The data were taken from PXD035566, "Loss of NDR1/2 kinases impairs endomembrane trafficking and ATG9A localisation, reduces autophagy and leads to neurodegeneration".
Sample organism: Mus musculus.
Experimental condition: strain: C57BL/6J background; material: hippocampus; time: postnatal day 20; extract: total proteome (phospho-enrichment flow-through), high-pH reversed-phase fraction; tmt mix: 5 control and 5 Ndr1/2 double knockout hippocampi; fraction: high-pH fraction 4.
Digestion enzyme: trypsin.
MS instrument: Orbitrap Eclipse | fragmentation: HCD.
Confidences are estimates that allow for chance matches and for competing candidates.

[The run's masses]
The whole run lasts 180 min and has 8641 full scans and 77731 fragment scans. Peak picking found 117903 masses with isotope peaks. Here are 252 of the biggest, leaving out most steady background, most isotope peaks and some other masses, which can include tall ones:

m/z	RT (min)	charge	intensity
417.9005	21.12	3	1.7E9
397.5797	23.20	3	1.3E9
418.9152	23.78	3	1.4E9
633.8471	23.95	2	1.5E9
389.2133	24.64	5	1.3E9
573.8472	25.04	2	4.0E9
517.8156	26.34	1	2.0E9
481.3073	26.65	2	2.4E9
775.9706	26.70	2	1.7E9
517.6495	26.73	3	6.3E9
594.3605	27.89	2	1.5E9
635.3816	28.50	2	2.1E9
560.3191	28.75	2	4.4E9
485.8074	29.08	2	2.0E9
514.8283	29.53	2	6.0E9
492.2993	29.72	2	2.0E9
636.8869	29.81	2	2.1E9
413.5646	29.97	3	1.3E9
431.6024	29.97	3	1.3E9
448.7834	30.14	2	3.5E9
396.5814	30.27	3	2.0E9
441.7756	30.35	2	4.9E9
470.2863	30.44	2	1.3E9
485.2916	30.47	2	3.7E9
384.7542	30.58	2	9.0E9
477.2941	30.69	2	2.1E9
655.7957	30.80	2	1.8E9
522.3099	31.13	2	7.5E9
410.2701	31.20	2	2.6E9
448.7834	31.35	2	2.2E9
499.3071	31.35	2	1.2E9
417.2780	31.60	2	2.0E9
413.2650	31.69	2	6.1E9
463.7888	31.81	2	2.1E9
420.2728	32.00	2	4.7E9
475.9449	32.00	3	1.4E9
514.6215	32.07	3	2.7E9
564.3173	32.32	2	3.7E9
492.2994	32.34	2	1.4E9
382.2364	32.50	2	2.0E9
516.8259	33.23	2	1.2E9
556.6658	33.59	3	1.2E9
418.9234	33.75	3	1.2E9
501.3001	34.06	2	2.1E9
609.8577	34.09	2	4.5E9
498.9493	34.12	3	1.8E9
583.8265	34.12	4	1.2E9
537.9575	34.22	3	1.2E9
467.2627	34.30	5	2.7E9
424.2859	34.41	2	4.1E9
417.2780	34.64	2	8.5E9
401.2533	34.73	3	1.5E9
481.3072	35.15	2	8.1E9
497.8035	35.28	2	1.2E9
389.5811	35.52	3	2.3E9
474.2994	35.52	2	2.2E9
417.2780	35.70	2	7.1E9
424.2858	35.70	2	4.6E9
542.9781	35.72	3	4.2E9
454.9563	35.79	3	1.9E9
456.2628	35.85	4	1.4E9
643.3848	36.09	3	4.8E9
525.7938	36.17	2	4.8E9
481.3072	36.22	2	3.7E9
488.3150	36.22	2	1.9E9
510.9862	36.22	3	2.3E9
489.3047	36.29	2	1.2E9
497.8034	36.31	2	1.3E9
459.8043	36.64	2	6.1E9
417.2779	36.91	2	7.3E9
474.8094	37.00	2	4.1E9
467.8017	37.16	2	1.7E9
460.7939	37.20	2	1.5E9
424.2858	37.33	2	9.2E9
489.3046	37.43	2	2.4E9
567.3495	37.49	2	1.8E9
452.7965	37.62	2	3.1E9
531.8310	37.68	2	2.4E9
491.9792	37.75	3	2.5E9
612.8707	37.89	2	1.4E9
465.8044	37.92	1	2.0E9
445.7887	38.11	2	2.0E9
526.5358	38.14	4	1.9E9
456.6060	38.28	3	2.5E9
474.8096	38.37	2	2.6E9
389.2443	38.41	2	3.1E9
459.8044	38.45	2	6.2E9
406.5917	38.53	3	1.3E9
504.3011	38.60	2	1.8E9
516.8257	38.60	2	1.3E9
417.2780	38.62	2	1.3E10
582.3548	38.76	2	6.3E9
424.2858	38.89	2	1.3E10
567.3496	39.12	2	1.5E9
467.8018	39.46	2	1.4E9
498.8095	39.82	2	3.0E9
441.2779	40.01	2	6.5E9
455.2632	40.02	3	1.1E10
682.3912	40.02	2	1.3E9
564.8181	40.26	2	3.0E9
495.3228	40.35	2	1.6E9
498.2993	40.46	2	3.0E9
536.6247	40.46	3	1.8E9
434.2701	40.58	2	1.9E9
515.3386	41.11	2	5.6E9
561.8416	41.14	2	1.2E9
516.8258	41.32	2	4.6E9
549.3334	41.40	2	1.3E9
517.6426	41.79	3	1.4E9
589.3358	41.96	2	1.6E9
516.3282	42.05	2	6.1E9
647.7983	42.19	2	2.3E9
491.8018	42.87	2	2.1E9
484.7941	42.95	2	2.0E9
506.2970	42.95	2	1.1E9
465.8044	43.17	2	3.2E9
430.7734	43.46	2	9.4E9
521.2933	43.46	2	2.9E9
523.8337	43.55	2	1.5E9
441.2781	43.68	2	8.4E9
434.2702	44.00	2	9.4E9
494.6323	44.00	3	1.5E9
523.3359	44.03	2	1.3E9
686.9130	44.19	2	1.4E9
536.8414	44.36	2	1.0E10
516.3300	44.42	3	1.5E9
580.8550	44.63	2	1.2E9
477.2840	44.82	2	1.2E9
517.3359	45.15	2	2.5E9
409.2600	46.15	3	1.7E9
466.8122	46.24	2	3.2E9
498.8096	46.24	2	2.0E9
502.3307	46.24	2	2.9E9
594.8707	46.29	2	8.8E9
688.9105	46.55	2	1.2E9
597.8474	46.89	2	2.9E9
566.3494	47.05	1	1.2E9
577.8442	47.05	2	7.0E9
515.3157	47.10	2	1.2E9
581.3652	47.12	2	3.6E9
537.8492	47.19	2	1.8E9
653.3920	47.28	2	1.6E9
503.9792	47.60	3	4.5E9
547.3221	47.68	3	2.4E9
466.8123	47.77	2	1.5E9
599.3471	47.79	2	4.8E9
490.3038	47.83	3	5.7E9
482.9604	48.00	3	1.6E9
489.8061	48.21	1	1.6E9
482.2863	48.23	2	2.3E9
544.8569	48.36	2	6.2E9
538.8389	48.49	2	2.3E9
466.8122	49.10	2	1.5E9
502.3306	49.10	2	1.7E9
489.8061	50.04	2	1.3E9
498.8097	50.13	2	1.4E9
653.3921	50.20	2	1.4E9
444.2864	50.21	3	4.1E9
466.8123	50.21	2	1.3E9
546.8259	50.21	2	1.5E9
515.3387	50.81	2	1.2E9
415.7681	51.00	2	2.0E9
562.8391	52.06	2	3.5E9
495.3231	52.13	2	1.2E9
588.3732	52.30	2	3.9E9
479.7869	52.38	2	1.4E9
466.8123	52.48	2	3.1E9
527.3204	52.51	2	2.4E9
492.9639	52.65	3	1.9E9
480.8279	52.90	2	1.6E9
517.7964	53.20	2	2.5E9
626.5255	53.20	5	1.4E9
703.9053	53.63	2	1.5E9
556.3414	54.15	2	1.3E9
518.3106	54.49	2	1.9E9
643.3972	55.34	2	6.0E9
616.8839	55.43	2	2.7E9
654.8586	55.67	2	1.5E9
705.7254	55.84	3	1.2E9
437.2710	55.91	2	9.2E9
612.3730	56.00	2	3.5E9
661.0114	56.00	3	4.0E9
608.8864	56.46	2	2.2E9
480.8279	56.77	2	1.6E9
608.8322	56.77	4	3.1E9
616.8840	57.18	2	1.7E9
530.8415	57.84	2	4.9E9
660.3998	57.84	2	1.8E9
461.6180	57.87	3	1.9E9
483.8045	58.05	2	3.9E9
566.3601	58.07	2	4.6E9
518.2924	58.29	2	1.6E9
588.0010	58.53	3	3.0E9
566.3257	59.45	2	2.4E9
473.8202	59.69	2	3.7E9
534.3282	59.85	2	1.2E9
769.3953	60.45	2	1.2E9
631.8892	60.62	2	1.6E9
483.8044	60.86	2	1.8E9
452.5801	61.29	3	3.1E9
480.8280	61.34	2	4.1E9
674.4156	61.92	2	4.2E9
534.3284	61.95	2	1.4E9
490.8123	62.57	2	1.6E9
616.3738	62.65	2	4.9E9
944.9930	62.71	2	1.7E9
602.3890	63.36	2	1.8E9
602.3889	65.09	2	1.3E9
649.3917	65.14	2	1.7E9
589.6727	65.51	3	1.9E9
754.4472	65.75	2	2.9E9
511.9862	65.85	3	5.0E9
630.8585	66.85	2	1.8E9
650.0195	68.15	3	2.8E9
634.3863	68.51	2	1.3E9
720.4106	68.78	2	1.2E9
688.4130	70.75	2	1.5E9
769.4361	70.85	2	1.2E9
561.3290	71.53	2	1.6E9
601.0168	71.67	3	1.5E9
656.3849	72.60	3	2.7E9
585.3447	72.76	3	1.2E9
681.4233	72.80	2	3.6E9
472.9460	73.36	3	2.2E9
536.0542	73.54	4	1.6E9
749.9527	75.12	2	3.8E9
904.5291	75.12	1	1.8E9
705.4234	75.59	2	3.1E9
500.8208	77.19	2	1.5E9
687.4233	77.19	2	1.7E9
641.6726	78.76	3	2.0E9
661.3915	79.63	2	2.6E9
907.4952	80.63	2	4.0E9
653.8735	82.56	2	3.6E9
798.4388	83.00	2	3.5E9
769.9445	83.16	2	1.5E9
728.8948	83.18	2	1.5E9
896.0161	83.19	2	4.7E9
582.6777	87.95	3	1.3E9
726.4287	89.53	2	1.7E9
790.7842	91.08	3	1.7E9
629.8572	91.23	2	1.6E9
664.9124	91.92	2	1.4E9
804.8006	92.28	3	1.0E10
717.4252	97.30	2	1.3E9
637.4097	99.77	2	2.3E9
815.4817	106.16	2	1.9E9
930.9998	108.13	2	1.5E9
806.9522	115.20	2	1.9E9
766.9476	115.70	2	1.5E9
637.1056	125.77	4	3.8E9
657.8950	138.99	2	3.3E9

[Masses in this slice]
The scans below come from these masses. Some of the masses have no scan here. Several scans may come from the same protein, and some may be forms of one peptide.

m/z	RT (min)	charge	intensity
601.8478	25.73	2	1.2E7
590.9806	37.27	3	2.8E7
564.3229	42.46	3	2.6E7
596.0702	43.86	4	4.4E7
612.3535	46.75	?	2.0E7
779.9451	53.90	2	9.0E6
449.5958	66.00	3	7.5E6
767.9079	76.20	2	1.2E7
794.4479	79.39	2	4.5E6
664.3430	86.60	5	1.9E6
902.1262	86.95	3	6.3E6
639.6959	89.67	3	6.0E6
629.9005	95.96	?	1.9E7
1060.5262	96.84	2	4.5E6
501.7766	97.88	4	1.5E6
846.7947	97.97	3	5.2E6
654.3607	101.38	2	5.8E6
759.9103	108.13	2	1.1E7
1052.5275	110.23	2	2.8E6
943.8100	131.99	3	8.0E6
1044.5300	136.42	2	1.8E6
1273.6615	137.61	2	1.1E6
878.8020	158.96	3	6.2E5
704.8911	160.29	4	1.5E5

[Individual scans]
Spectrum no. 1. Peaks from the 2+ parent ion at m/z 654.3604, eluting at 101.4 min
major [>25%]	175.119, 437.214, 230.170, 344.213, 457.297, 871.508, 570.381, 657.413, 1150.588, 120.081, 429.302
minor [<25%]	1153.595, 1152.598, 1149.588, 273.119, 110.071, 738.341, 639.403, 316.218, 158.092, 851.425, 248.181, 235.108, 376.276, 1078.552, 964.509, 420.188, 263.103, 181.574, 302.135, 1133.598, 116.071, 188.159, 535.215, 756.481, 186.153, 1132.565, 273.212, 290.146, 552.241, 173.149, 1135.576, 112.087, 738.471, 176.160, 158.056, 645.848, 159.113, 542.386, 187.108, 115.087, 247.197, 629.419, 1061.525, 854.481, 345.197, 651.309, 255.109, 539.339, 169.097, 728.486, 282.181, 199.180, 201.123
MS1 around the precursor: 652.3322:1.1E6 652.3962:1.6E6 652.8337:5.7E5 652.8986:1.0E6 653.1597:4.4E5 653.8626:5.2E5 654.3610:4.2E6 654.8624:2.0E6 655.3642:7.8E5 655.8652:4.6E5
Peak annotations:
m/z 175.119: y1 +R
m/z 290.146: y2 +D
m/z 437.214: y3 +F
m/z 552.241: y4 +D
m/z 651.309: y5 +V
m/z 738.341: y6 +S
m/z 851.425: y7 +L
m/z 964.509: y8 +L
m/z 344.213: b1 +[TMT6plex]-N
m/z 457.297: b2 +L
m/z 570.381: b3 +L
m/z 657.413: b4 +S
m/z 756.481: b5 +V
m/z 871.508: b6 +D
m/z 1133.598: b8 +FD
m/z 158.092: y1-NH3
m/z 273.119: y2-NH3
m/z 420.188: y3-NH3
m/z 535.215: y4-NH3
m/z 639.403: b4-H2O
m/z 738.471: b5-H2O
m/z 854.481: b6-NH3
m/z 316.218: a1
m/z 429.302: a2
m/z 542.386: a3
m/z 629.419: a4
m/z 728.486: a5
m/z 645.848: precursor-NH3^2+
m/z 159.113: int. SV-CO
m/z 169.097: int. SV-H2O
m/z 187.108: int. SV
m/z 201.123: int. LS
m/z 235.108: int. DF-CO
m/z 263.103: int. DF
m/z 302.135: int. SVD
m/z 112.087: imm(R-NH3)
m/z 120.081: imm(F)
m/z 230.170: tag ion
Hits:
  [TMT6plex]-NLLSVDFDR (confidence 99%)

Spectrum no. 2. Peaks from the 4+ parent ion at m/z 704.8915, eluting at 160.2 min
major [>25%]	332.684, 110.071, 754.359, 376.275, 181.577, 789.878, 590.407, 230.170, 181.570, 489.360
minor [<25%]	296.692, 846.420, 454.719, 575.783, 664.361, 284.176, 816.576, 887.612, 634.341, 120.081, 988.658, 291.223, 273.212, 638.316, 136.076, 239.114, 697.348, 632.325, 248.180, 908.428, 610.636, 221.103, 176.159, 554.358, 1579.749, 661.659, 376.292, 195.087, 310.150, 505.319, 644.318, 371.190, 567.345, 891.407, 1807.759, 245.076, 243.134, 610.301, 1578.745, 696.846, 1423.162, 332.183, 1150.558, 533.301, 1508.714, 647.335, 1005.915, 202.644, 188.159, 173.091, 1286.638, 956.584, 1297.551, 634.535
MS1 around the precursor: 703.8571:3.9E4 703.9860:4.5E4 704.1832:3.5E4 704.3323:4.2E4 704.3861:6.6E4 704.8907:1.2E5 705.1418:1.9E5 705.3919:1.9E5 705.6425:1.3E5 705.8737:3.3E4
Peak annotations:
m/z 376.275: y1 +K[TMT6plex]
m/z 489.360: y2 +L
m/z 590.407: y3 +T
m/z 816.576: y5 +IL
m/z 887.612: y6 +A
m/z 988.658: y7 +T
m/z 664.361: b3 +[TMT6plex]-RYN[Deamidated]
m/z 332.684: b3^2+
m/z 908.428: b5 +ED
m/z 454.719: b5^2+
m/z 1150.558: b7 +LE
m/z 575.783: b7^2+
m/z 632.325: b8^2+ +L
m/z 696.846: b9^2+ +E
m/z 754.359: b10^2+ +D
m/z 1578.745: b11 +A
m/z 789.878: b11^2+
m/z 846.420: b12^2+ +I
m/z 610.301: b13^3+ +H
m/z 554.358: y8-H2O^2+
m/z 647.335: b3-NH3
m/z 891.407: b5-NH3
m/z 173.091: int. TA
m/z 221.103: int. HT-H2O
m/z 239.114: int. HT
m/z 243.134: int. LE
m/z 245.076: int. N[Deamidated]E
m/z 310.150: int. HTA
m/z 110.071: imm(H)
m/z 136.076: imm(Y)
m/z 230.170: tag ion
m/z 610.636: b13^3+ 13C
m/z 1579.749: b11 13C
Hits:
  [TMT6plex]-RYN[Deamidated]EDLELEDAIHTAILTLK[TMT6plex] (confidence 98%)

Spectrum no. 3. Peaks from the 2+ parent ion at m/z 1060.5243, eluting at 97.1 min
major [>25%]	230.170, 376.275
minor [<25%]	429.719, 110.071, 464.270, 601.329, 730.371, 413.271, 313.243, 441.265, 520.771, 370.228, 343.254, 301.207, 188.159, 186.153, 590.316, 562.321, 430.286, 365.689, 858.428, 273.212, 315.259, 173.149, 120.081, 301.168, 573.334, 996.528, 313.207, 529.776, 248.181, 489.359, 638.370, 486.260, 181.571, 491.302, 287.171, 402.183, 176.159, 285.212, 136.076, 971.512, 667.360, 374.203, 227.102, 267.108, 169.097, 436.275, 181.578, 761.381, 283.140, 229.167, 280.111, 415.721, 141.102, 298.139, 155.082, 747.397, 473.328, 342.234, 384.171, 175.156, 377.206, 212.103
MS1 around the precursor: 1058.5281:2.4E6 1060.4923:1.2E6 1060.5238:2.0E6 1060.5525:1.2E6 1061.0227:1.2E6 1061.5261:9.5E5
Peak annotations:
m/z 376.275: y1 +K[TMT6plex]
m/z 491.302: y2 +D
m/z 638.370: y3 +F
m/z 377.206: b1 +[TMT6plex]-M[Oxidation]
m/z 370.228: b2-CH4SO
m/z 441.265: b3-CH4SO
m/z 667.360: b5-CH4SO
m/z 120.081: imm(F)
m/z 136.076: imm(Y)
m/z 230.170: tag ion
Hits:
  [TMT6plex]-M[Oxidation]GAPEAGM[Oxidation]AEYLFDK[TMT6plex] (confidence 90%)

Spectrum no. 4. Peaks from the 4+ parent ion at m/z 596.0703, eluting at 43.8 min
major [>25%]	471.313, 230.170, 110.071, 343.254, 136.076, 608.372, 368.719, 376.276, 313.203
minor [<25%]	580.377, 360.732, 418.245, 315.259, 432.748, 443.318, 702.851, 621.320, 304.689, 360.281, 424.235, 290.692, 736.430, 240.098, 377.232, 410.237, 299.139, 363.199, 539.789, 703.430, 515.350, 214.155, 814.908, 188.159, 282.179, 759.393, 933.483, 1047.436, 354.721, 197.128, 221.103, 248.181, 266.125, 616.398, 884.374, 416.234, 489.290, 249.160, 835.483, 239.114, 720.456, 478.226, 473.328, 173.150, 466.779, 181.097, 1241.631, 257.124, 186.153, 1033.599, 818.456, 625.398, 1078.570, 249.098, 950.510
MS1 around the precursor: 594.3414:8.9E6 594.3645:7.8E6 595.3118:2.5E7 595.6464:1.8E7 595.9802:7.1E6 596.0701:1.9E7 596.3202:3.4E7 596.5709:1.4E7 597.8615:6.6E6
Peak annotations:
m/z 376.276: y1 +K[TMT6plex]
m/z 720.456: y4 +STR
m/z 360.732: y4^2+
m/z 835.483: y5 +D
m/z 418.245: y5^2+
m/z 950.510: y6 +D
m/z 1078.570: y7 +Q
m/z 539.789: y7^2+
m/z 1241.631: y8 +Y
m/z 621.320: y8^2+
m/z 702.851: y9^2+ +Y
m/z 759.393: y10^2+ +L
m/z 343.254: b1 +[TMT6plex]-L
m/z 471.313: b2 +Q
m/z 608.372: b3 +H
m/z 304.689: b3^2+
m/z 736.430: b4 +Q
m/z 368.719: b4^2+
m/z 432.748: b5^2+ +Q
m/z 489.290: b6^2+ +L
m/z 515.350: y2-NH3
m/z 616.398: y3-NH3
m/z 703.430: y4-NH3
m/z 818.456: y5-NH3
m/z 933.483: y6-NH3
m/z 814.908: y11-NH3^2+
m/z 424.235: b5-NH3^2+
m/z 315.259: a1
m/z 443.318: a2
m/z 580.377: a3
m/z 257.124: int. QQ
m/z 266.125: int. QH
m/z 110.071: imm(H)
m/z 136.076: imm(Y)
m/z 230.170: tag ion
Hits:
  [TMT6plex]-LQHQQLYYQDDSTRK[TMT6plex] (confidence 99%)

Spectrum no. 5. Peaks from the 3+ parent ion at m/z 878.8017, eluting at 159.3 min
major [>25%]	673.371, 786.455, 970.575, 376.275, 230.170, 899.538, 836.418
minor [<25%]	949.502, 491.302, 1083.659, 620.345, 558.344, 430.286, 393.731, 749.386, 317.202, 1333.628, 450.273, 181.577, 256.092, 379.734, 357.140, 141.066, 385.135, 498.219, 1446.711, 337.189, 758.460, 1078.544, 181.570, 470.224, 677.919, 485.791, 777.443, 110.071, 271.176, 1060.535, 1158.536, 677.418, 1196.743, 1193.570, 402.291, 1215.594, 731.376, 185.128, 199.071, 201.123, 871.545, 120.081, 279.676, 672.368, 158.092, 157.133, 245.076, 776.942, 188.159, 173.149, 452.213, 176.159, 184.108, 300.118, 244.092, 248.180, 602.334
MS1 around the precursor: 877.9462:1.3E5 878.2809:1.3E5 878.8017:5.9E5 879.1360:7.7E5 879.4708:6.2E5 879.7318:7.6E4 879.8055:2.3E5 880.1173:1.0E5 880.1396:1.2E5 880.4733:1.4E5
Peak annotations:
m/z 376.275: y1 +K[TMT6plex]
m/z 491.302: y2 +D
m/z 1060.535: y7
m/z 558.344: b3 +[TMT6plex]-LTN
m/z 758.460: b5 +VT
m/z 1158.536: y8-NH3
m/z 110.071: imm(H)
m/z 120.081: imm(F)
m/z 230.170: tag ion
Hits:
  [TMT6plex]-LTNVTFPTGVVTN[Deamidated]LHGDM[Oxidation]DK[TMT6plex] (confidence 25%)
  [TMT6plex]-LTNVTFPTGVVTNLHGDM[Oxidation]DK[TMT6plex] picked at isotope +1 (confidence 15%)

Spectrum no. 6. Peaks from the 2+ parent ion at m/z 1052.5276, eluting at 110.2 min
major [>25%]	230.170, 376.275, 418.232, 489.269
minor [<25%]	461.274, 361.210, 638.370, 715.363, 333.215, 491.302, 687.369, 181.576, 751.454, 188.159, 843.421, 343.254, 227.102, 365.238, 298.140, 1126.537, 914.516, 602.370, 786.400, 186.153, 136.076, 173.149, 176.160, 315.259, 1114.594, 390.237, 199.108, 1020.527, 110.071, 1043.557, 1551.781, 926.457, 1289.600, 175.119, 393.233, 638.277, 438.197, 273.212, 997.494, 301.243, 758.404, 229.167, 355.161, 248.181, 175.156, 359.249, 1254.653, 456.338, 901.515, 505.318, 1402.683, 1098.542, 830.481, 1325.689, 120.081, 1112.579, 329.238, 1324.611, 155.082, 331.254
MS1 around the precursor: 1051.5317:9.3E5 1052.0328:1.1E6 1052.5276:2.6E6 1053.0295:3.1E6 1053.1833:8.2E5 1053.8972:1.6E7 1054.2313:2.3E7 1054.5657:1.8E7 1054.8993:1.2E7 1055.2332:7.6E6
Relative to scan 3, the neutral mass is about 15.99 Da lighter. Recurring here: that scan's y1, y2 and y3. Shifted by that mass: that scan's b1 to 361.210.
Peak annotations:
m/z 376.275: y1 +K[TMT6plex]
m/z 491.302: y2 +D
m/z 638.370: y3 +F
m/z 751.454: y4 +L
m/z 914.516: y5 +Y
m/z 1043.557: y6 +E
m/z 1114.594: y7 +A
m/z 361.210: b1 +[TMT6plex]-M
m/z 418.232: b2 +G
m/z 489.269: b3 +A
m/z 715.363: b5 +PE
m/z 786.400: b6 +A
m/z 843.421: b7 +G
m/z 359.249: y1-NH3
m/z 1254.653: y9-CH4SO
m/z 1325.689: y10-CH4SO
m/z 1551.781: y12-CH4SO
m/z 926.457: b8-CH4SO
m/z 997.494: b9-CH4SO
m/z 1126.537: b10-CH4SO
m/z 1289.600: b11-CH4SO
m/z 1402.683: b12-CH4SO
m/z 333.215: a1
m/z 390.237: a2
m/z 461.274: a3
m/z 687.369: a5
m/z 758.404: a6
m/z 1020.527: precursor-CH4SO^2+
m/z 199.108: int. PE-CO
m/z 227.102: int. PE
m/z 298.140: int. APE
m/z 355.161: int. GAPE
m/z 120.081: imm(F)
m/z 136.076: imm(Y)
m/z 230.170: tag ion
Hits:
  [TMT6plex]-MGAPEAGM[Oxidation]AEYLFDK[TMT6plex] (confidence 99%)

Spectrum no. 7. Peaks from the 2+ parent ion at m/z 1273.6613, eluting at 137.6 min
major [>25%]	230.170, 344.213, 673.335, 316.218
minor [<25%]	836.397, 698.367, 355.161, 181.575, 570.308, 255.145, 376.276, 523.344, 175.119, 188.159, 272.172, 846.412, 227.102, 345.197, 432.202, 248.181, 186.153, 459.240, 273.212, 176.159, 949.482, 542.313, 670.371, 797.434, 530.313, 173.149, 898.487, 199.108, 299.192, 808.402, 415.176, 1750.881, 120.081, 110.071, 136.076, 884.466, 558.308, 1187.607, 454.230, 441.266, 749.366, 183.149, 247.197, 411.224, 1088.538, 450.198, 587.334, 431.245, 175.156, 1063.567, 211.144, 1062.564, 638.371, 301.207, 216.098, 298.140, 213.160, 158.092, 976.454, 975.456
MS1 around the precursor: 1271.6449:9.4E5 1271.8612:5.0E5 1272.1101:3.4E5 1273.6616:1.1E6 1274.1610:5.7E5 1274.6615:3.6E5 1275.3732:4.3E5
Peak annotations:
m/z 175.119: y1 +R
m/z 272.172: y2 +P
m/z 432.202: y3 +C[Carbamidomethyl]
m/z 846.412: y7
m/z 975.456: y8 +E
m/z 1088.538: y9 +I
m/z 1187.607: y10 +V
m/z 344.213: b1 +[TMT6plex]-N
m/z 441.266: b2 +P
m/z 570.308: b3 +E
m/z 698.367: b4 +Q
m/z 797.434: b5 +V
m/z 884.466: b6 +S
m/z 158.092: y1-NH3
m/z 255.145: y2-NH3
m/z 415.176: y3-NH3
m/z 316.218: a1
m/z 542.313: a3
m/z 670.371: a4
m/z 355.161: int. PEQ
m/z 450.198: int. SFNT
m/z 454.230: int. PEQV
m/z 120.081: imm(F)
m/z 230.170: tag ion
m/z 976.454: y8 13C
Hits:
  [TMT6plex]-NPEQVSFNTIVIESVVEC[Carbamidomethyl]PR (confidence 99%)

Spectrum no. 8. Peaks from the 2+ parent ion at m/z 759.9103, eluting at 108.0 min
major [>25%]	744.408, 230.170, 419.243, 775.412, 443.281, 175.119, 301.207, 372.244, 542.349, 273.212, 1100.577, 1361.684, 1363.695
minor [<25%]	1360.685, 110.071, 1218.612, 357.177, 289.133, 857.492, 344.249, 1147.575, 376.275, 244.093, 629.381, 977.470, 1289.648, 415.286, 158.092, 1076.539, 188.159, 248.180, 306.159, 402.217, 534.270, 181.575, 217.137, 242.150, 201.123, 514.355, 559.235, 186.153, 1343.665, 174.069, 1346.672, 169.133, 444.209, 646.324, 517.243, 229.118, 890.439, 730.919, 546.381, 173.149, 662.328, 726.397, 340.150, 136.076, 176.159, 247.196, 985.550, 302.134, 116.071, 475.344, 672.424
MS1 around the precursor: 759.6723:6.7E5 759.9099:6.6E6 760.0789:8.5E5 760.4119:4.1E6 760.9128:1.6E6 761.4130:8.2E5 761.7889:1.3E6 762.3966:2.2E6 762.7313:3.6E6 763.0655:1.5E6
Peak annotations:
m/z 175.119: y1 +R
m/z 306.159: y2 +M
m/z 419.243: y3 +L
m/z 534.270: y4 +D
m/z 662.328: y5 +Q
m/z 775.412: y6 +I
m/z 890.439: y7 +D
m/z 977.470: y8 +S
m/z 1076.539: y9 +V
m/z 1147.575: y10 +A
m/z 1218.612: y11 +A
m/z 301.207: b1 +[TMT6plex]-A
m/z 372.244: b2 +A
m/z 443.281: b3 +A
m/z 542.349: b4 +V
m/z 629.381: b5 +S
m/z 744.408: b6 +D
m/z 857.492: b7 +I
m/z 985.550: b8 +Q
m/z 1100.577: b9 +D
m/z 158.092: y1-NH3
m/z 289.133: y2-NH3
m/z 402.217: y3-NH3
m/z 517.243: y4-NH3
m/z 726.397: b6-H2O
m/z 273.212: a1
m/z 344.249: a2
m/z 415.286: a3
m/z 514.355: a4
m/z 201.123: int. DI-CO
m/z 229.118: int. DI
m/z 242.150: int. IQ
m/z 244.093: int. QD
m/z 302.134: int. VSD
m/z 357.177: int. DIQ
m/z 444.209: int. SDIQ
m/z 230.170: tag ion
Hits:
  [TMT6plex]-AAAVSDIQDLMR (confidence 99%)

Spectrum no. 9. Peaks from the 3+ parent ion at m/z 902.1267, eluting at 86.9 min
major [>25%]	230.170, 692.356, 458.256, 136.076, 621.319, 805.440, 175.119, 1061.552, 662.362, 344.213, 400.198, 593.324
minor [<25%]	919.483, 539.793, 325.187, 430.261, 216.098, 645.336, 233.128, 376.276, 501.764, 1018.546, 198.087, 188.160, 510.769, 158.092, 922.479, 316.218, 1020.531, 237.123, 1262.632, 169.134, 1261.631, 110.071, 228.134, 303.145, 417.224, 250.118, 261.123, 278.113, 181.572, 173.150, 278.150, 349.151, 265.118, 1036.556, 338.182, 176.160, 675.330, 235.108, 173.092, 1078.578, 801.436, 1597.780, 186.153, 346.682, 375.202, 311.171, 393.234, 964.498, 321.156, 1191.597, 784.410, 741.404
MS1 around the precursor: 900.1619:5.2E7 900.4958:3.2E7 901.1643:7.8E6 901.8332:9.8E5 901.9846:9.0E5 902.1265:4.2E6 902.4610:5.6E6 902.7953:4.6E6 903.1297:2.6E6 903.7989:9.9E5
Peak annotations:
m/z 175.119: y1 +R
m/z 338.182: y2 +Y
m/z 662.362: y5 +PVQ
m/z 1078.578: y8 +PYR
m/z 539.793: y8^2+
m/z 344.213: b1 +[TMT6plex]-N
m/z 458.256: b2 +N
m/z 621.319: b3 +Y
m/z 692.356: b4 +A
m/z 805.440: b5 +L
m/z 919.483: b6 +N
m/z 1020.531: b7 +T
m/z 158.092: y1-NH3
m/z 321.156: y2-NH3
m/z 645.336: y5-NH3
m/z 801.436: y6-NH3
m/z 964.498: y7-NH3
m/z 1061.552: y8-NH3
m/z 1261.631: y10-NH3
m/z 675.330: b4-NH3
m/z 316.218: a1
m/z 430.261: a2
m/z 593.324: a3
m/z 173.092: int. TA
m/z 198.087: int. NT-H2O
m/z 216.098: int. NT
m/z 228.134: int. LN
m/z 233.128: int. PY-CO
m/z 235.108: int. YA
m/z 237.123: int. TY-CO
m/z 250.118: int. NY-CO
m/z 261.123: int. PY
m/z 265.118: int. TY
m/z 278.113: int. NY
m/z 325.187: int. PVQ
m/z 349.151: int. NYA
m/z 417.224: int. PYR
m/z 741.404: int. PYRPVQ
m/z 136.076: imm(Y)
m/z 230.170: tag ion
m/z 1262.632: y10-NH3 13C
Hits:
  [TMT6plex]-NNYALNTAATYAEPYRPVQYR (confidence 99%)

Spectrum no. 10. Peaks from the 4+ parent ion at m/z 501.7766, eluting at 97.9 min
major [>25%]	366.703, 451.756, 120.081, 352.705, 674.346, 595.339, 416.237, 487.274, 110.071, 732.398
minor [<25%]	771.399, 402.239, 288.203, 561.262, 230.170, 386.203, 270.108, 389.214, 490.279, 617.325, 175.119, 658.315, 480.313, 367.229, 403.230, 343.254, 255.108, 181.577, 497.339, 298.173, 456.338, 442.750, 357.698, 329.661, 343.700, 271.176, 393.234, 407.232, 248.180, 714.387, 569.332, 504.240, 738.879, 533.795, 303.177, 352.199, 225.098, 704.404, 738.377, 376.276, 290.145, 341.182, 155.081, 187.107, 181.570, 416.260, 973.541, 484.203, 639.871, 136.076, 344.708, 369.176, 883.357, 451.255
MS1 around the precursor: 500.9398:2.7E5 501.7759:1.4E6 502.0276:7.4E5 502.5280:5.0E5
Peak annotations:
m/z 175.119: y1 +R
m/z 303.177: y3 +AG
m/z 416.260: y4 +L
m/z 343.254: b1 +[TMT6plex]-L
m/z 456.338: b2 +I
m/z 738.377: b10^2+
m/z 110.071: imm(H)
m/z 120.081: imm(F)
m/z 136.076: imm(Y)
m/z 230.170: tag ion
m/z 738.879: b10^2+ 13C
Hits:
  [TMT6plex]-LIHFGERDYDILAGR (confidence 90%)

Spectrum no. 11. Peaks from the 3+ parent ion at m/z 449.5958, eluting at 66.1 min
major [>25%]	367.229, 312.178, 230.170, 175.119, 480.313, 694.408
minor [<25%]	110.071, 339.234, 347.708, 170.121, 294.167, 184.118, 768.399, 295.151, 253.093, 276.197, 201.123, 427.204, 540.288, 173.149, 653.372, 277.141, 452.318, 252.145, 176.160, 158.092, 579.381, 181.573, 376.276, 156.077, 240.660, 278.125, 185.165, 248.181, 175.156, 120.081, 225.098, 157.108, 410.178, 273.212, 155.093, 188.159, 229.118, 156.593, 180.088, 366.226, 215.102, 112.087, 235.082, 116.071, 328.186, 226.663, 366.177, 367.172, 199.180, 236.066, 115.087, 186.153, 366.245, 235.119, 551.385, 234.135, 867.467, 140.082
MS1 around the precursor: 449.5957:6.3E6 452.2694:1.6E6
Peak annotations:
m/z 175.119: y1 +R
m/z 312.178: y2 +H
m/z 156.593: y2^2+
m/z 427.204: y3 +D
m/z 540.288: y4 +L
m/z 653.372: y5 +L
m/z 768.399: y6 +D
m/z 867.467: y7 +V
m/z 367.229: b1 +[TMT6plex]-H
m/z 184.118: b1^2+
m/z 480.313: b2 +L
m/z 240.660: b2^2+
m/z 579.381: b3 +V
m/z 694.408: b4 +D
m/z 347.708: b4^2+
m/z 157.108: y1-H2O
m/z 158.092: y1-NH3
m/z 294.167: y2-H2O
m/z 295.151: y2-NH3
m/z 410.178: y3-NH3
m/z 339.234: a1
m/z 452.318: a2
m/z 551.385: a3
m/z 201.123: int. DL-CO
m/z 215.102: int. VD
m/z 225.098: int. DH-CO
m/z 229.118: int. DL
m/z 253.093: int. DH
m/z 328.186: int. LVD
m/z 366.177: int. LDH
m/z 110.071: imm(H)
m/z 112.087: imm(R-NH3)
m/z 230.170: tag ion
Hits:
  [TMT6plex]-HLVDLLDHR (confidence 99%)

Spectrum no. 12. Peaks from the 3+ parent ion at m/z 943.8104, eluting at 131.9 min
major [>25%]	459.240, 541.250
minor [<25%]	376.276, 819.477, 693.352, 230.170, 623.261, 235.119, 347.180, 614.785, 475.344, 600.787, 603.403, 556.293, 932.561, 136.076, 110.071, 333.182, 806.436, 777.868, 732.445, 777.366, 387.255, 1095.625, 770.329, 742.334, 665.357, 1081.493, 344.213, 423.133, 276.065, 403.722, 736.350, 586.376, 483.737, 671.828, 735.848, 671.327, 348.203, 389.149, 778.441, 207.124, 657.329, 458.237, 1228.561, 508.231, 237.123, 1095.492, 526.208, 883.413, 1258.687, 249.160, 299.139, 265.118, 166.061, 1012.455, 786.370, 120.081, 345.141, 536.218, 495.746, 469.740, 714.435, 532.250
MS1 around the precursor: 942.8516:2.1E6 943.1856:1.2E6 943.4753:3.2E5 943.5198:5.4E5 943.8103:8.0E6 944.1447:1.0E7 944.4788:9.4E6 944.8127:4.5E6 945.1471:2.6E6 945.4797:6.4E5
Peak annotations:
m/z 376.276: y1 +K[TMT6plex]
m/z 475.344: y2 +V
m/z 603.403: y3 +Q
m/z 732.445: y4 +E
m/z 819.477: y5 +S
m/z 932.561: y6 +L
m/z 1095.625: y7 +Y
m/z 1258.687: y8 +Y
m/z 344.213: b1 +[TMT6plex]-N
m/z 459.240: b2 +D
m/z 556.293: b3 +P
m/z 693.352: b4 +H
m/z 347.180: b4^2+
m/z 806.436: b5 +L
m/z 403.722: b5^2+
m/z 483.737: b6^2+ +C[Carbamidomethyl]
m/z 1081.493: b7 +D
m/z 541.250: b7^2+
m/z 1228.561: b8 +F
m/z 614.785: b8^2+
m/z 671.327: b9^2+ +I
m/z 735.848: b10^2+ +E
m/z 786.370: b11^2+ +T
m/z 586.376: y3-NH3
m/z 714.435: y4-H2O
m/z 532.250: b7-H2O^2+
m/z 777.366: b11-H2O^2+
m/z 665.357: a4
m/z 778.441: a5
m/z 207.124: int. PH-CO
m/z 235.119: int. PH
m/z 237.123: int. TY-CO
m/z 265.118: int. TY
m/z 276.065: int. C[Carbamidomethyl]D
m/z 345.141: int. SEQ
m/z 348.203: int. PHL
m/z 389.149: int. LC[Carbamidomethyl]D
m/z 423.133: int. C[Carbamidomethyl]DF
m/z 508.231: int. PHLC[Carbamidomethyl]
m/z 526.208: int. HLC[Carbamidomethyl]D
m/z 536.218: int. LC[Carbamidomethyl]DF
m/z 623.261: int. PHLC[Carbamidomethyl]D
m/z 770.329: int. PHLC[Carbamidomethyl]DF
m/z 110.071: imm(H)
m/z 120.081: imm(F)
m/z 136.076: imm(Y)
m/z 230.170: tag ion
m/z 671.828: b9^2+ 13C
m/z 736.350: b10^2+ 13C
m/z 777.868: b11-H2O^2+ 13C
Hits:
  [TMT6plex]-NDPHLC[Carbamidomethyl]DFIETYYLSEQVK[TMT6plex] (confidence 99%)

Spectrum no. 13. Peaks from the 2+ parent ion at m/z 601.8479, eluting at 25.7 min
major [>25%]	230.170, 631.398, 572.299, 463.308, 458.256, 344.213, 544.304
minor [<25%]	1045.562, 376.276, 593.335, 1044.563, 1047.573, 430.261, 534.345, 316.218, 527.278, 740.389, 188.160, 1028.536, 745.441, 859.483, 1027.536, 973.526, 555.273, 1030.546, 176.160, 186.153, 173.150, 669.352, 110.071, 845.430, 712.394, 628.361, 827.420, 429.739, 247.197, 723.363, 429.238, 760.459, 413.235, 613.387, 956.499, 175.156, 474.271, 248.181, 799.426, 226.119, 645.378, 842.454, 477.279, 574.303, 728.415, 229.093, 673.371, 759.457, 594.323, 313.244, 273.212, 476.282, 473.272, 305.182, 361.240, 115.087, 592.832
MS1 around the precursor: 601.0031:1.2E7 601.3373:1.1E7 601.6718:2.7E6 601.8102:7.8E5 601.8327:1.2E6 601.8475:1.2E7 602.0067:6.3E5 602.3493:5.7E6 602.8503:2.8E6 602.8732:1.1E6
Peak annotations:
m/z 376.276: y1 +K[TMT6plex]
m/z 463.308: y2 +S
m/z 534.345: y3 +A
m/z 631.398: y4 +P
m/z 745.441: y5 +N
m/z 859.483: y6 +N
m/z 344.213: b1 +[TMT6plex]-N
m/z 458.256: b2 +N
m/z 572.299: b3 +N
m/z 669.352: b4 +P
m/z 740.389: b5 +A
m/z 827.420: b6 +S
m/z 613.387: y4-H2O
m/z 728.415: y5-NH3
m/z 842.454: y6-NH3
m/z 555.273: b3-NH3
m/z 723.363: b5-NH3
m/z 316.218: a1
m/z 430.261: a2
m/z 544.304: a3
m/z 712.394: a5
m/z 799.426: a6
m/z 593.335: precursor-NH3^2+
m/z 229.093: int. NN
m/z 230.170: tag ion
Hits:
  [TMT6plex]-NNNPASK[TMT6plex] (confidence 99%)

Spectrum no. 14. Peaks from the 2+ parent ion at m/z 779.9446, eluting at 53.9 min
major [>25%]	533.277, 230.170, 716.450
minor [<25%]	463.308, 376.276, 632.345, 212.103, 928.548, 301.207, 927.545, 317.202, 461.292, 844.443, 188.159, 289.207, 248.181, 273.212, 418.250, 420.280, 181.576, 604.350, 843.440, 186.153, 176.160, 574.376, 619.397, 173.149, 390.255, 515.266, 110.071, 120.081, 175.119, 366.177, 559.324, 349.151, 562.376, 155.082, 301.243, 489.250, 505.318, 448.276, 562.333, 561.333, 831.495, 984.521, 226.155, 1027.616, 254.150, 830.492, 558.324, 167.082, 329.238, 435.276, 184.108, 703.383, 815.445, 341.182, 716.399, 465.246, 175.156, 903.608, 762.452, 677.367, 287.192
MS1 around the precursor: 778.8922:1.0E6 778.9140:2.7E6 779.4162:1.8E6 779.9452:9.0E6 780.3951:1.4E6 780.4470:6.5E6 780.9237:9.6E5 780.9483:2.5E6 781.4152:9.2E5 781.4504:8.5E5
Peak annotations:
m/z 376.276: y1 +K[TMT6plex]
m/z 463.308: y2 +S
m/z 562.376: y3 +V
m/z 619.397: y4 +G
m/z 716.450: y5 +P
m/z 830.492: y6 +N
m/z 927.545: y7 +P
m/z 317.202: b1 +[TMT6plex]-S
m/z 418.250: b2 +T
m/z 533.277: b3 +D
m/z 632.345: b4 +V
m/z 843.440: b6 +PN
m/z 515.266: b3-H2O
m/z 289.207: a1
m/z 390.255: a2
m/z 604.350: a4
m/z 815.445: a6
m/z 155.082: int. PG
m/z 184.108: int. PN-CO
m/z 212.103: int. PN
m/z 254.150: int. PGV
m/z 341.182: int. PGVS
m/z 366.177: int. PNPG
m/z 465.246: int. PNPGV
m/z 230.170: tag ion
m/z 928.548: y7 13C
Hits:
  [TMT6plex]-STDVPNPGVSK[TMT6plex] (confidence 99%)

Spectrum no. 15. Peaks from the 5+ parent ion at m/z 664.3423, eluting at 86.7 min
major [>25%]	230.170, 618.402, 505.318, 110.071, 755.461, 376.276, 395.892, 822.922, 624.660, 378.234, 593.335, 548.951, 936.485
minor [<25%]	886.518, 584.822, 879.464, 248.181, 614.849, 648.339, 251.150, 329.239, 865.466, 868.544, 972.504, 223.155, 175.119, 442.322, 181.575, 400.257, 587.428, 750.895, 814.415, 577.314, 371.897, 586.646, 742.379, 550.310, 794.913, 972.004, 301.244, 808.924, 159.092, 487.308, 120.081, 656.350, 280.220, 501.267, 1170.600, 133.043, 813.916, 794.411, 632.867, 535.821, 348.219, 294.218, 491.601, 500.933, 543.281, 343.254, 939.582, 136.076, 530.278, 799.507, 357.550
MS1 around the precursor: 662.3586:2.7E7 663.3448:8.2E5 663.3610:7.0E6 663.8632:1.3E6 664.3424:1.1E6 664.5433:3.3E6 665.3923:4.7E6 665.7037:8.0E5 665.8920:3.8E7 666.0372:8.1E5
Peak annotations:
m/z 376.276: y1 +K[TMT6plex]
m/z 505.318: y2 +E
m/z 618.402: y3 +L
m/z 755.461: y4 +H
m/z 378.234: y4^2+
m/z 868.544: y5 +L
m/z 939.582: y6 +A
m/z 550.310: y7^2+ +C[Carbamidomethyl]
m/z 587.428: b1 +[TMT6plex]-K[TMT6plex]
m/z 294.218: b1^2+
m/z 799.507: b3 +PD
m/z 400.257: b3^2+
m/z 535.821: b5^2+ +RD
m/z 357.550: b5^3+
m/z 593.335: b6^2+ +D
m/z 395.892: b6^3+
m/z 750.895: b8^2+ +WE
m/z 500.933: b8^3+
m/z 794.411: b9^2+ +S
m/z 822.922: b10^2+ +G
m/z 548.951: b10^3+
m/z 879.464: b11^2+ +L
m/z 586.646: b11^3+
m/z 936.485: b12^2+ +N
m/z 624.660: b12^3+
m/z 972.004: b13^2+ +A
m/z 648.339: b13^3+
m/z 487.308: y2-H2O
m/z 584.822: b6-NH3^2+
m/z 742.379: b8-NH3^2+
m/z 813.916: b10-H2O^2+
m/z 814.415: b10-NH3^2+
m/z 223.155: int. LH-CO
m/z 251.150: int. LH
m/z 110.071: imm(H)
m/z 133.043: imm(C(cam))
m/z 159.092: imm(W)
m/z 230.170: tag ion
m/z 501.267: b8^3+ 13C
m/z 794.913: b9^2+ 13C
m/z 972.504: b13^2+ 13C
Hits:
  [TMT6plex]-K[TMT6plex]PDRDDWESGLNAM[Oxidation]EC[Carbamidomethyl]ALHLEK[TMT6plex] (confidence 99%)

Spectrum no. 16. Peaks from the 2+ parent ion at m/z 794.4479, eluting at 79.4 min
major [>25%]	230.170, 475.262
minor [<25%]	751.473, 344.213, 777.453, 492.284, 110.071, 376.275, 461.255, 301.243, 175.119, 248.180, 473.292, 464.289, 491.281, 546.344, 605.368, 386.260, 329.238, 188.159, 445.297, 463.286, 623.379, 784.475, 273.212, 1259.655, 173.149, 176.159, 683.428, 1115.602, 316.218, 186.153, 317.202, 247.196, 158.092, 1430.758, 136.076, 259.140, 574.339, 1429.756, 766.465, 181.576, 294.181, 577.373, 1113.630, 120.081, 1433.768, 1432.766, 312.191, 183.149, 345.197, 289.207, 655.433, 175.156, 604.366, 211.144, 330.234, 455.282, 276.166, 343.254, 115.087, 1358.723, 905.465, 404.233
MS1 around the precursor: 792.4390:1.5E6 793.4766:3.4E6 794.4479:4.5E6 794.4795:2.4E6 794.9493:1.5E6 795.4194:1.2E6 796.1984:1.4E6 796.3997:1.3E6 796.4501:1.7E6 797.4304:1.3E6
Peak annotations:
m/z 175.119: y1 +R
m/z 276.166: y2 +T
m/z 475.262: y4 +AQ
m/z 905.465: y8
m/z 1115.602: y10 +PL
m/z 1259.655: y12 +GS
m/z 329.238: b1 +[TMT6plex]-V
m/z 386.260: b2 +G
m/z 473.292: b3 +S
m/z 683.428: b5 +PL
m/z 784.475: b6 +T
m/z 1113.630: b9 +LTD
m/z 158.092: y1-NH3
m/z 259.140: y2-NH3
m/z 455.282: b3-H2O
m/z 766.465: b6-H2O
m/z 301.243: a1
m/z 445.297: a3
m/z 655.433: a5
m/z 294.181: int. PLT-H2O
m/z 312.191: int. PLT
m/z 230.170: tag ion
Hits:
  [TMT6plex]-VGSPLTLTDAQTR (confidence 99%)

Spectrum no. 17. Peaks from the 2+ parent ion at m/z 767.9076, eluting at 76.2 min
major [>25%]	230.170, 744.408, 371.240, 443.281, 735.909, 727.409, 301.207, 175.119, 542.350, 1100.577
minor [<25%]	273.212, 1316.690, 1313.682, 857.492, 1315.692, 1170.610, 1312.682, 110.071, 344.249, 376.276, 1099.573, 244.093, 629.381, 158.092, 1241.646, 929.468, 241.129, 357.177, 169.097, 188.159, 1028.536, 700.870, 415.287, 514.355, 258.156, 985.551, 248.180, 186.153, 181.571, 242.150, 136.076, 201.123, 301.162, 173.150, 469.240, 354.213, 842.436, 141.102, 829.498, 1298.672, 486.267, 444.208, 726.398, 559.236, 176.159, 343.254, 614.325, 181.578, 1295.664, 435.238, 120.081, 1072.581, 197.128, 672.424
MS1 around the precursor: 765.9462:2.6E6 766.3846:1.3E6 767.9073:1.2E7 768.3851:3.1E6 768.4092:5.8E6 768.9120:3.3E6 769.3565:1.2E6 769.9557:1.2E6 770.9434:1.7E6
Against scan 8, the neutral mass is about 15.99 Da heavier. Shared peaks include that scan's b3, b4, b5, b6, b7, b8, b9 and y1. Shifted by that mass: scan 8's y3 to 435.238.
Peak annotations:
m/z 175.119: y1 +R
m/z 435.238: y3 +LM[Oxidation]
m/z 301.207: b1 +[TMT6plex]-A
m/z 443.281: b3 +AA
m/z 542.350: b4 +V
m/z 629.381: b5 +S
m/z 744.408: b6 +D
m/z 857.492: b7 +I
m/z 985.551: b8 +Q
m/z 1100.577: b9 +D
m/z 158.092: y1-NH3
m/z 258.156: y2-CH4SO
m/z 371.240: y3-CH4SO
m/z 486.267: y4-CH4SO
m/z 614.325: y5-CH4SO
m/z 727.409: y6-CH4SO
m/z 842.436: y7-CH4SO
m/z 929.468: y8-CH4SO
m/z 1028.536: y9-CH4SO
m/z 1099.573: y10-CH4SO
m/z 1170.610: y11-CH4SO
m/z 726.398: b6-H2O
m/z 273.212: a1
m/z 344.249: a2
m/z 415.287: a3
m/z 514.355: a4
m/z 829.498: a7
m/z 1072.581: a9
m/z 735.909: precursor-CH4SO^2+
m/z 242.150: int. AAV
m/z 357.177: int. DIQ
m/z 444.208: int. SDIQ
m/z 230.170: tag ion
Hits:
  [TMT6plex]-AAAVSDIQDLM[Oxidation]R (confidence 99%)

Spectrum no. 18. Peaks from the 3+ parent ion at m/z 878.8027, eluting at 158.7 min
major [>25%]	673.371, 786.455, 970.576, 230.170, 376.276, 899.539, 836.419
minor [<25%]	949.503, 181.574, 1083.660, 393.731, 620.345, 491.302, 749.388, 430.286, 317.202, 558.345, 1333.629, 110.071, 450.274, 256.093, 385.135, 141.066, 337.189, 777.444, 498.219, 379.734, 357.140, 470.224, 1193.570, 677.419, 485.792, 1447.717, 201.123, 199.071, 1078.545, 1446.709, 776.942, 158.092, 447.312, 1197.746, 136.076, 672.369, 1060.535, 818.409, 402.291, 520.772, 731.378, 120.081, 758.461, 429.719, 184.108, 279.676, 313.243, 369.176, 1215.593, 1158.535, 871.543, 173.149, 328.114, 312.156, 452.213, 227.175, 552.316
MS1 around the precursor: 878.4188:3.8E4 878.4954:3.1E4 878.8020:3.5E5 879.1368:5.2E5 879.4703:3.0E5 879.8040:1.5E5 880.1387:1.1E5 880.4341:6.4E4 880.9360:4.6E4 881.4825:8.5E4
Peak annotations:
m/z 376.276: y1 +K[TMT6plex]
m/z 491.302: y2 +D
m/z 1060.535: y7
m/z 558.345: b3 +[TMT6plex]-LTN
m/z 758.461: b5 +VT
m/z 110.071: imm(H)
m/z 120.081: imm(F)
m/z 230.170: tag ion
Hits:
  [TMT6plex]-LTNVTFPTGVVTNLHGDM[Oxidation]DK[TMT6plex] picked at isotope +1 (confidence 30%)
  [TMT6plex]-LTNVTFPTGVVTN[Deamidated]LHGDM[Oxidation]DK[TMT6plex] (confidence 10%)

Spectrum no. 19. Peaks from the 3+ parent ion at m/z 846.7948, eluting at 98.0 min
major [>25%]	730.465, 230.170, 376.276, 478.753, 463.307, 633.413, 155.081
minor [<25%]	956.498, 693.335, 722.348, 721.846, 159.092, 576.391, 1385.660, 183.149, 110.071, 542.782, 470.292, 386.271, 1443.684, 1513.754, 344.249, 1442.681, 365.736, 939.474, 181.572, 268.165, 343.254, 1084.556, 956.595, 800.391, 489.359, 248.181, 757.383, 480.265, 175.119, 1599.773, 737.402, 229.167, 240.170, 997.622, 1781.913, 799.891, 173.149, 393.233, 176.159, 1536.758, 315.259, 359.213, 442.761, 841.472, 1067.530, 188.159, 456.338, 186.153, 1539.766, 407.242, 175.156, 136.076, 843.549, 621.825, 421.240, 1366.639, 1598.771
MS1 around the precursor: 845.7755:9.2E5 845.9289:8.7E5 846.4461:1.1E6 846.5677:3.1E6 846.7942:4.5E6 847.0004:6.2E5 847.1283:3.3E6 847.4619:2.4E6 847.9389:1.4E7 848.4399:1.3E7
Peak annotations:
m/z 376.276: y1 +K[TMT6plex]
m/z 463.307: y2 +S
m/z 576.391: y3 +L
m/z 633.413: y4 +G
m/z 730.465: y5 +P
m/z 365.736: y5^2+
m/z 843.549: y6 +I
m/z 997.622: y8 +GP
m/z 386.271: b1 +[TMT6plex]-R
m/z 841.472: b5
m/z 421.240: b5^2+
m/z 956.498: b6 +D
m/z 478.753: b6^2+
m/z 1084.556: b7 +Q
m/z 542.782: b7^2+
m/z 1385.660: b9 +WD
m/z 693.335: b9^2+
m/z 1442.681: b10 +G
m/z 721.846: b10^2+
m/z 1598.771: b12 +VG
m/z 799.891: b12^2+
m/z 470.292: b2-NH3
m/z 939.474: b6-NH3
m/z 1067.530: b7-NH3
m/z 155.081: int. GP
m/z 268.165: int. GPI
m/z 159.092: imm(W)
m/z 230.170: tag ion
m/z 722.348: b10^2+ 13C
m/z 800.391: b12^2+ 13C
m/z 1443.684: b10 13C
m/z 1599.773: b12 13C
Hits:
  [TMT6plex]-RTPQEDQWDGVGPIPGLSK[TMT6plex] (confidence 99%)

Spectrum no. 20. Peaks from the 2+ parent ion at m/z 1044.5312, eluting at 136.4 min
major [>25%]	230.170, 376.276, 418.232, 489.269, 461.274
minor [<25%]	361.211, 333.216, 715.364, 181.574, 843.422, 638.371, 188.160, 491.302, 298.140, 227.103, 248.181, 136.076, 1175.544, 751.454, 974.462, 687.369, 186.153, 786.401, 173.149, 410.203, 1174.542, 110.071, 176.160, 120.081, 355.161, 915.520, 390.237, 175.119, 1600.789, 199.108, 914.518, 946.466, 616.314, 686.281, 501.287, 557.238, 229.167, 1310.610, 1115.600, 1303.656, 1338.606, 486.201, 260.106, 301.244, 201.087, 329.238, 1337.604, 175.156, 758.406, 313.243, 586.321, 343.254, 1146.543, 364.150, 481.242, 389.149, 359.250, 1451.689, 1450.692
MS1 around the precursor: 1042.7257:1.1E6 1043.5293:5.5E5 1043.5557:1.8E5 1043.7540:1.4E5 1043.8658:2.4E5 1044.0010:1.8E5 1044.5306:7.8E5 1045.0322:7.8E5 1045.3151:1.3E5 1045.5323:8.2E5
Relative to scan 6, this peptide measures about 15.99 Da lighter. The peaks in common include scan 6's b5, b6, b7, y1, y2, y3, y4 and y5.
Peak annotations:
m/z 376.276: y1 +K[TMT6plex]
m/z 491.302: y2 +D
m/z 638.371: y3 +F
m/z 751.454: y4 +L
m/z 914.518: y5 +Y
m/z 361.211: b1 +[TMT6plex]-M
m/z 418.232: b2 +G
m/z 489.269: b3 +A
m/z 586.321: b4 +P
m/z 715.364: b5 +E
m/z 786.401: b6 +A
m/z 843.422: b7 +G
m/z 974.462: b8 +M
m/z 1174.542: b10 +AE
m/z 1337.604: b11 +Y
m/z 1450.692: b12 +L
m/z 359.250: y1-NH3
m/z 333.216: a1
m/z 390.237: a2
m/z 461.274: a3
m/z 687.369: a5
m/z 758.406: a6
m/z 946.466: a8
m/z 1146.543: a10
m/z 199.108: int. PE-CO
m/z 201.087: int. EA
m/z 227.103: int. PE
m/z 260.106: int. AGM
m/z 298.140: int. APE
m/z 355.161: int. GAPE
m/z 364.150: int. AEY
m/z 389.149: int. EAGM
m/z 486.201: int. PEAGM
m/z 557.238: int. PEAGMA
m/z 120.081: imm(F)
m/z 136.076: imm(Y)
m/z 230.170: tag ion
m/z 1175.544: b10 13C
m/z 1338.606: b11 13C
m/z 1451.689: b12 13C
Hits:
  [TMT6plex]-MGAPEAGMAEYLFDK[TMT6plex] (confidence 99%)

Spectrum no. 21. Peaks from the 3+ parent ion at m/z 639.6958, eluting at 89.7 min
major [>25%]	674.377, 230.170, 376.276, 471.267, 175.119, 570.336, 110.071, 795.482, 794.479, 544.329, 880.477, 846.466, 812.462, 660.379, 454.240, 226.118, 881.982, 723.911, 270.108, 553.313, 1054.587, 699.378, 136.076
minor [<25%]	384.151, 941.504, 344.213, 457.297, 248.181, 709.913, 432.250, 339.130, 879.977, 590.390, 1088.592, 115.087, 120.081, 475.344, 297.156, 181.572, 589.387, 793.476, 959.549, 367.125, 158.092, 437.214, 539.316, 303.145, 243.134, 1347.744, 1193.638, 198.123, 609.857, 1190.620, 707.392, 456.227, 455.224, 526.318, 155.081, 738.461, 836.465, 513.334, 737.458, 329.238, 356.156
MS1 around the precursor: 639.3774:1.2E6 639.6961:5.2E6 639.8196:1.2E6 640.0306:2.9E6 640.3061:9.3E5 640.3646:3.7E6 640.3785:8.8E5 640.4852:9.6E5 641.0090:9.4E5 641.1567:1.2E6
Peak annotations:
m/z 175.119: y1 +R
m/z 471.267: y4 +PQA
m/z 570.336: y5 +V
m/z 699.378: y6 +E
m/z 812.462: y7 +L
m/z 941.504: y8 +E
m/z 1054.587: y9 +L
m/z 344.213: b1 +[TMT6plex]-N
m/z 457.297: b2 +L
m/z 544.329: b3 +S
m/z 707.392: b4 +Y
m/z 432.250: b5^2+ +R
m/z 553.313: b7^2+ +LE
m/z 609.857: b8^2+ +L
m/z 1347.744: b9 +E
m/z 674.377: b9^2+
m/z 723.911: b10^2+ +V
m/z 836.465: b12^2+ +PQ
m/z 158.092: y1-NH3
m/z 454.240: y4-NH3
m/z 526.318: b3-H2O
m/z 846.466: b5-NH3
m/z 959.549: b6-NH3
m/z 1088.592: b7-NH3
m/z 198.123: int. PQ-CO
m/z 226.118: int. PQ
m/z 243.134: int. LE
m/z 297.156: int. PQA
m/z 136.076: imm(Y)
m/z 230.170: tag ion
Hits:
  [TMT6plex]-NLSYRLELEVPQAR (confidence 99%)

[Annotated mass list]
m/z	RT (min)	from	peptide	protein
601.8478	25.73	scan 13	[TMT6plex]-NNNPASK[TMT6plex]	Tenm3
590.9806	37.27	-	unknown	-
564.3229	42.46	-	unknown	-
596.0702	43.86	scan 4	[TMT6plex]-LQHQQLYYQDDSTRK[TMT6plex]	Pkp4
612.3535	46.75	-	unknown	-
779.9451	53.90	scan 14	[TMT6plex]-STDVPNPGVSK[TMT6plex]	Pkp4
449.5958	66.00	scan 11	[TMT6plex]-HLVDLLDHR	Pkp4
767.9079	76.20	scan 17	[TMT6plex]-AAAVSDIQDLM[Oxidation]R	Psmd9
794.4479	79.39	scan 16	[TMT6plex]-VGSPLTLTDAQTR	Pkp4
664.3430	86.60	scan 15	[TMT6plex]-K[TMT6plex]PDRDDWESGLNAM[Oxidation]EC[Carbamidomethyl]ALHLEK[TMT6plex]	Fth1
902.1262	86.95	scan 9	[TMT6plex]-NNYALNTAATYAEPYRPVQYR	Pkp4
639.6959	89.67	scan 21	[TMT6plex]-NLSYRLELEVPQAR	Pkp4
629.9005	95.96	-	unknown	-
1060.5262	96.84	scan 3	[TMT6plex]-M[Oxidation]GAPEAGM[Oxidation]AEYLFDK[TMT6plex]	Fth1
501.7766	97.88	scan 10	[TMT6plex]-LIHFGERDYDILAGR	Tenm3
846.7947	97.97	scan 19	[TMT6plex]-RTPQEDQWDGVGPIPGLSK[TMT6plex]	Pkp4
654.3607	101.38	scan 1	[TMT6plex]-NLLSVDFDR	Tenm3
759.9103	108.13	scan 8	[TMT6plex]-AAAVSDIQDLMR	Psmd9
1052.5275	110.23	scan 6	[TMT6plex]-MGAPEAGM[Oxidation]AEYLFDK[TMT6plex]	Fth1
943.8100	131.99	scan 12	[TMT6plex]-NDPHLC[Carbamidomethyl]DFIETYYLSEQVK[TMT6plex]	Fth1
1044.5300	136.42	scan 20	[TMT6plex]-MGAPEAGMAEYLFDK[TMT6plex]	Fth1
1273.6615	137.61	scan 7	[TMT6plex]-NPEQVSFNTIVIESVVEC[Carbamidomethyl]PR	Tenm3
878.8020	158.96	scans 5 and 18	[TMT6plex]-LTNVTFPTGVVTNLHGDM[Oxidation]DK[TMT6plex] picked at isotope +1 (only a guess)	Tenm3, if the peptide is right
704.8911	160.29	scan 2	[TMT6plex]-RYN[Deamidated]EDLELEDAIHTAILTLK[TMT6plex]	Psma2

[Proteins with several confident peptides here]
- Scans 1, 7, 10 and 13: 4 peptides of Teneurin-3 (Tenm3, Q9WTS6). These scans cover residues 501-520, 1789-1797, 2365-2379 and 2405-2411 of its 2715 residues. Scans 5 and 18 may belong here too.
- Scans 3, 6, 12, 15 and 20: 3 peptides of Ferritin heavy chain (Fth1, P09528). These scans cover residues 88-109, 126-144 and 159-173 of its 182 residues.
- Scans 4, 9, 11, 14, 16, 19 and 21: 7 peptides of Plakophilin-4 (Pkp4, Q68FH0). These scans cover residues 92-102, 311-323, 467-487, 573-581, 747-760, 794-812 and 1108-1122 of its 1190 residues.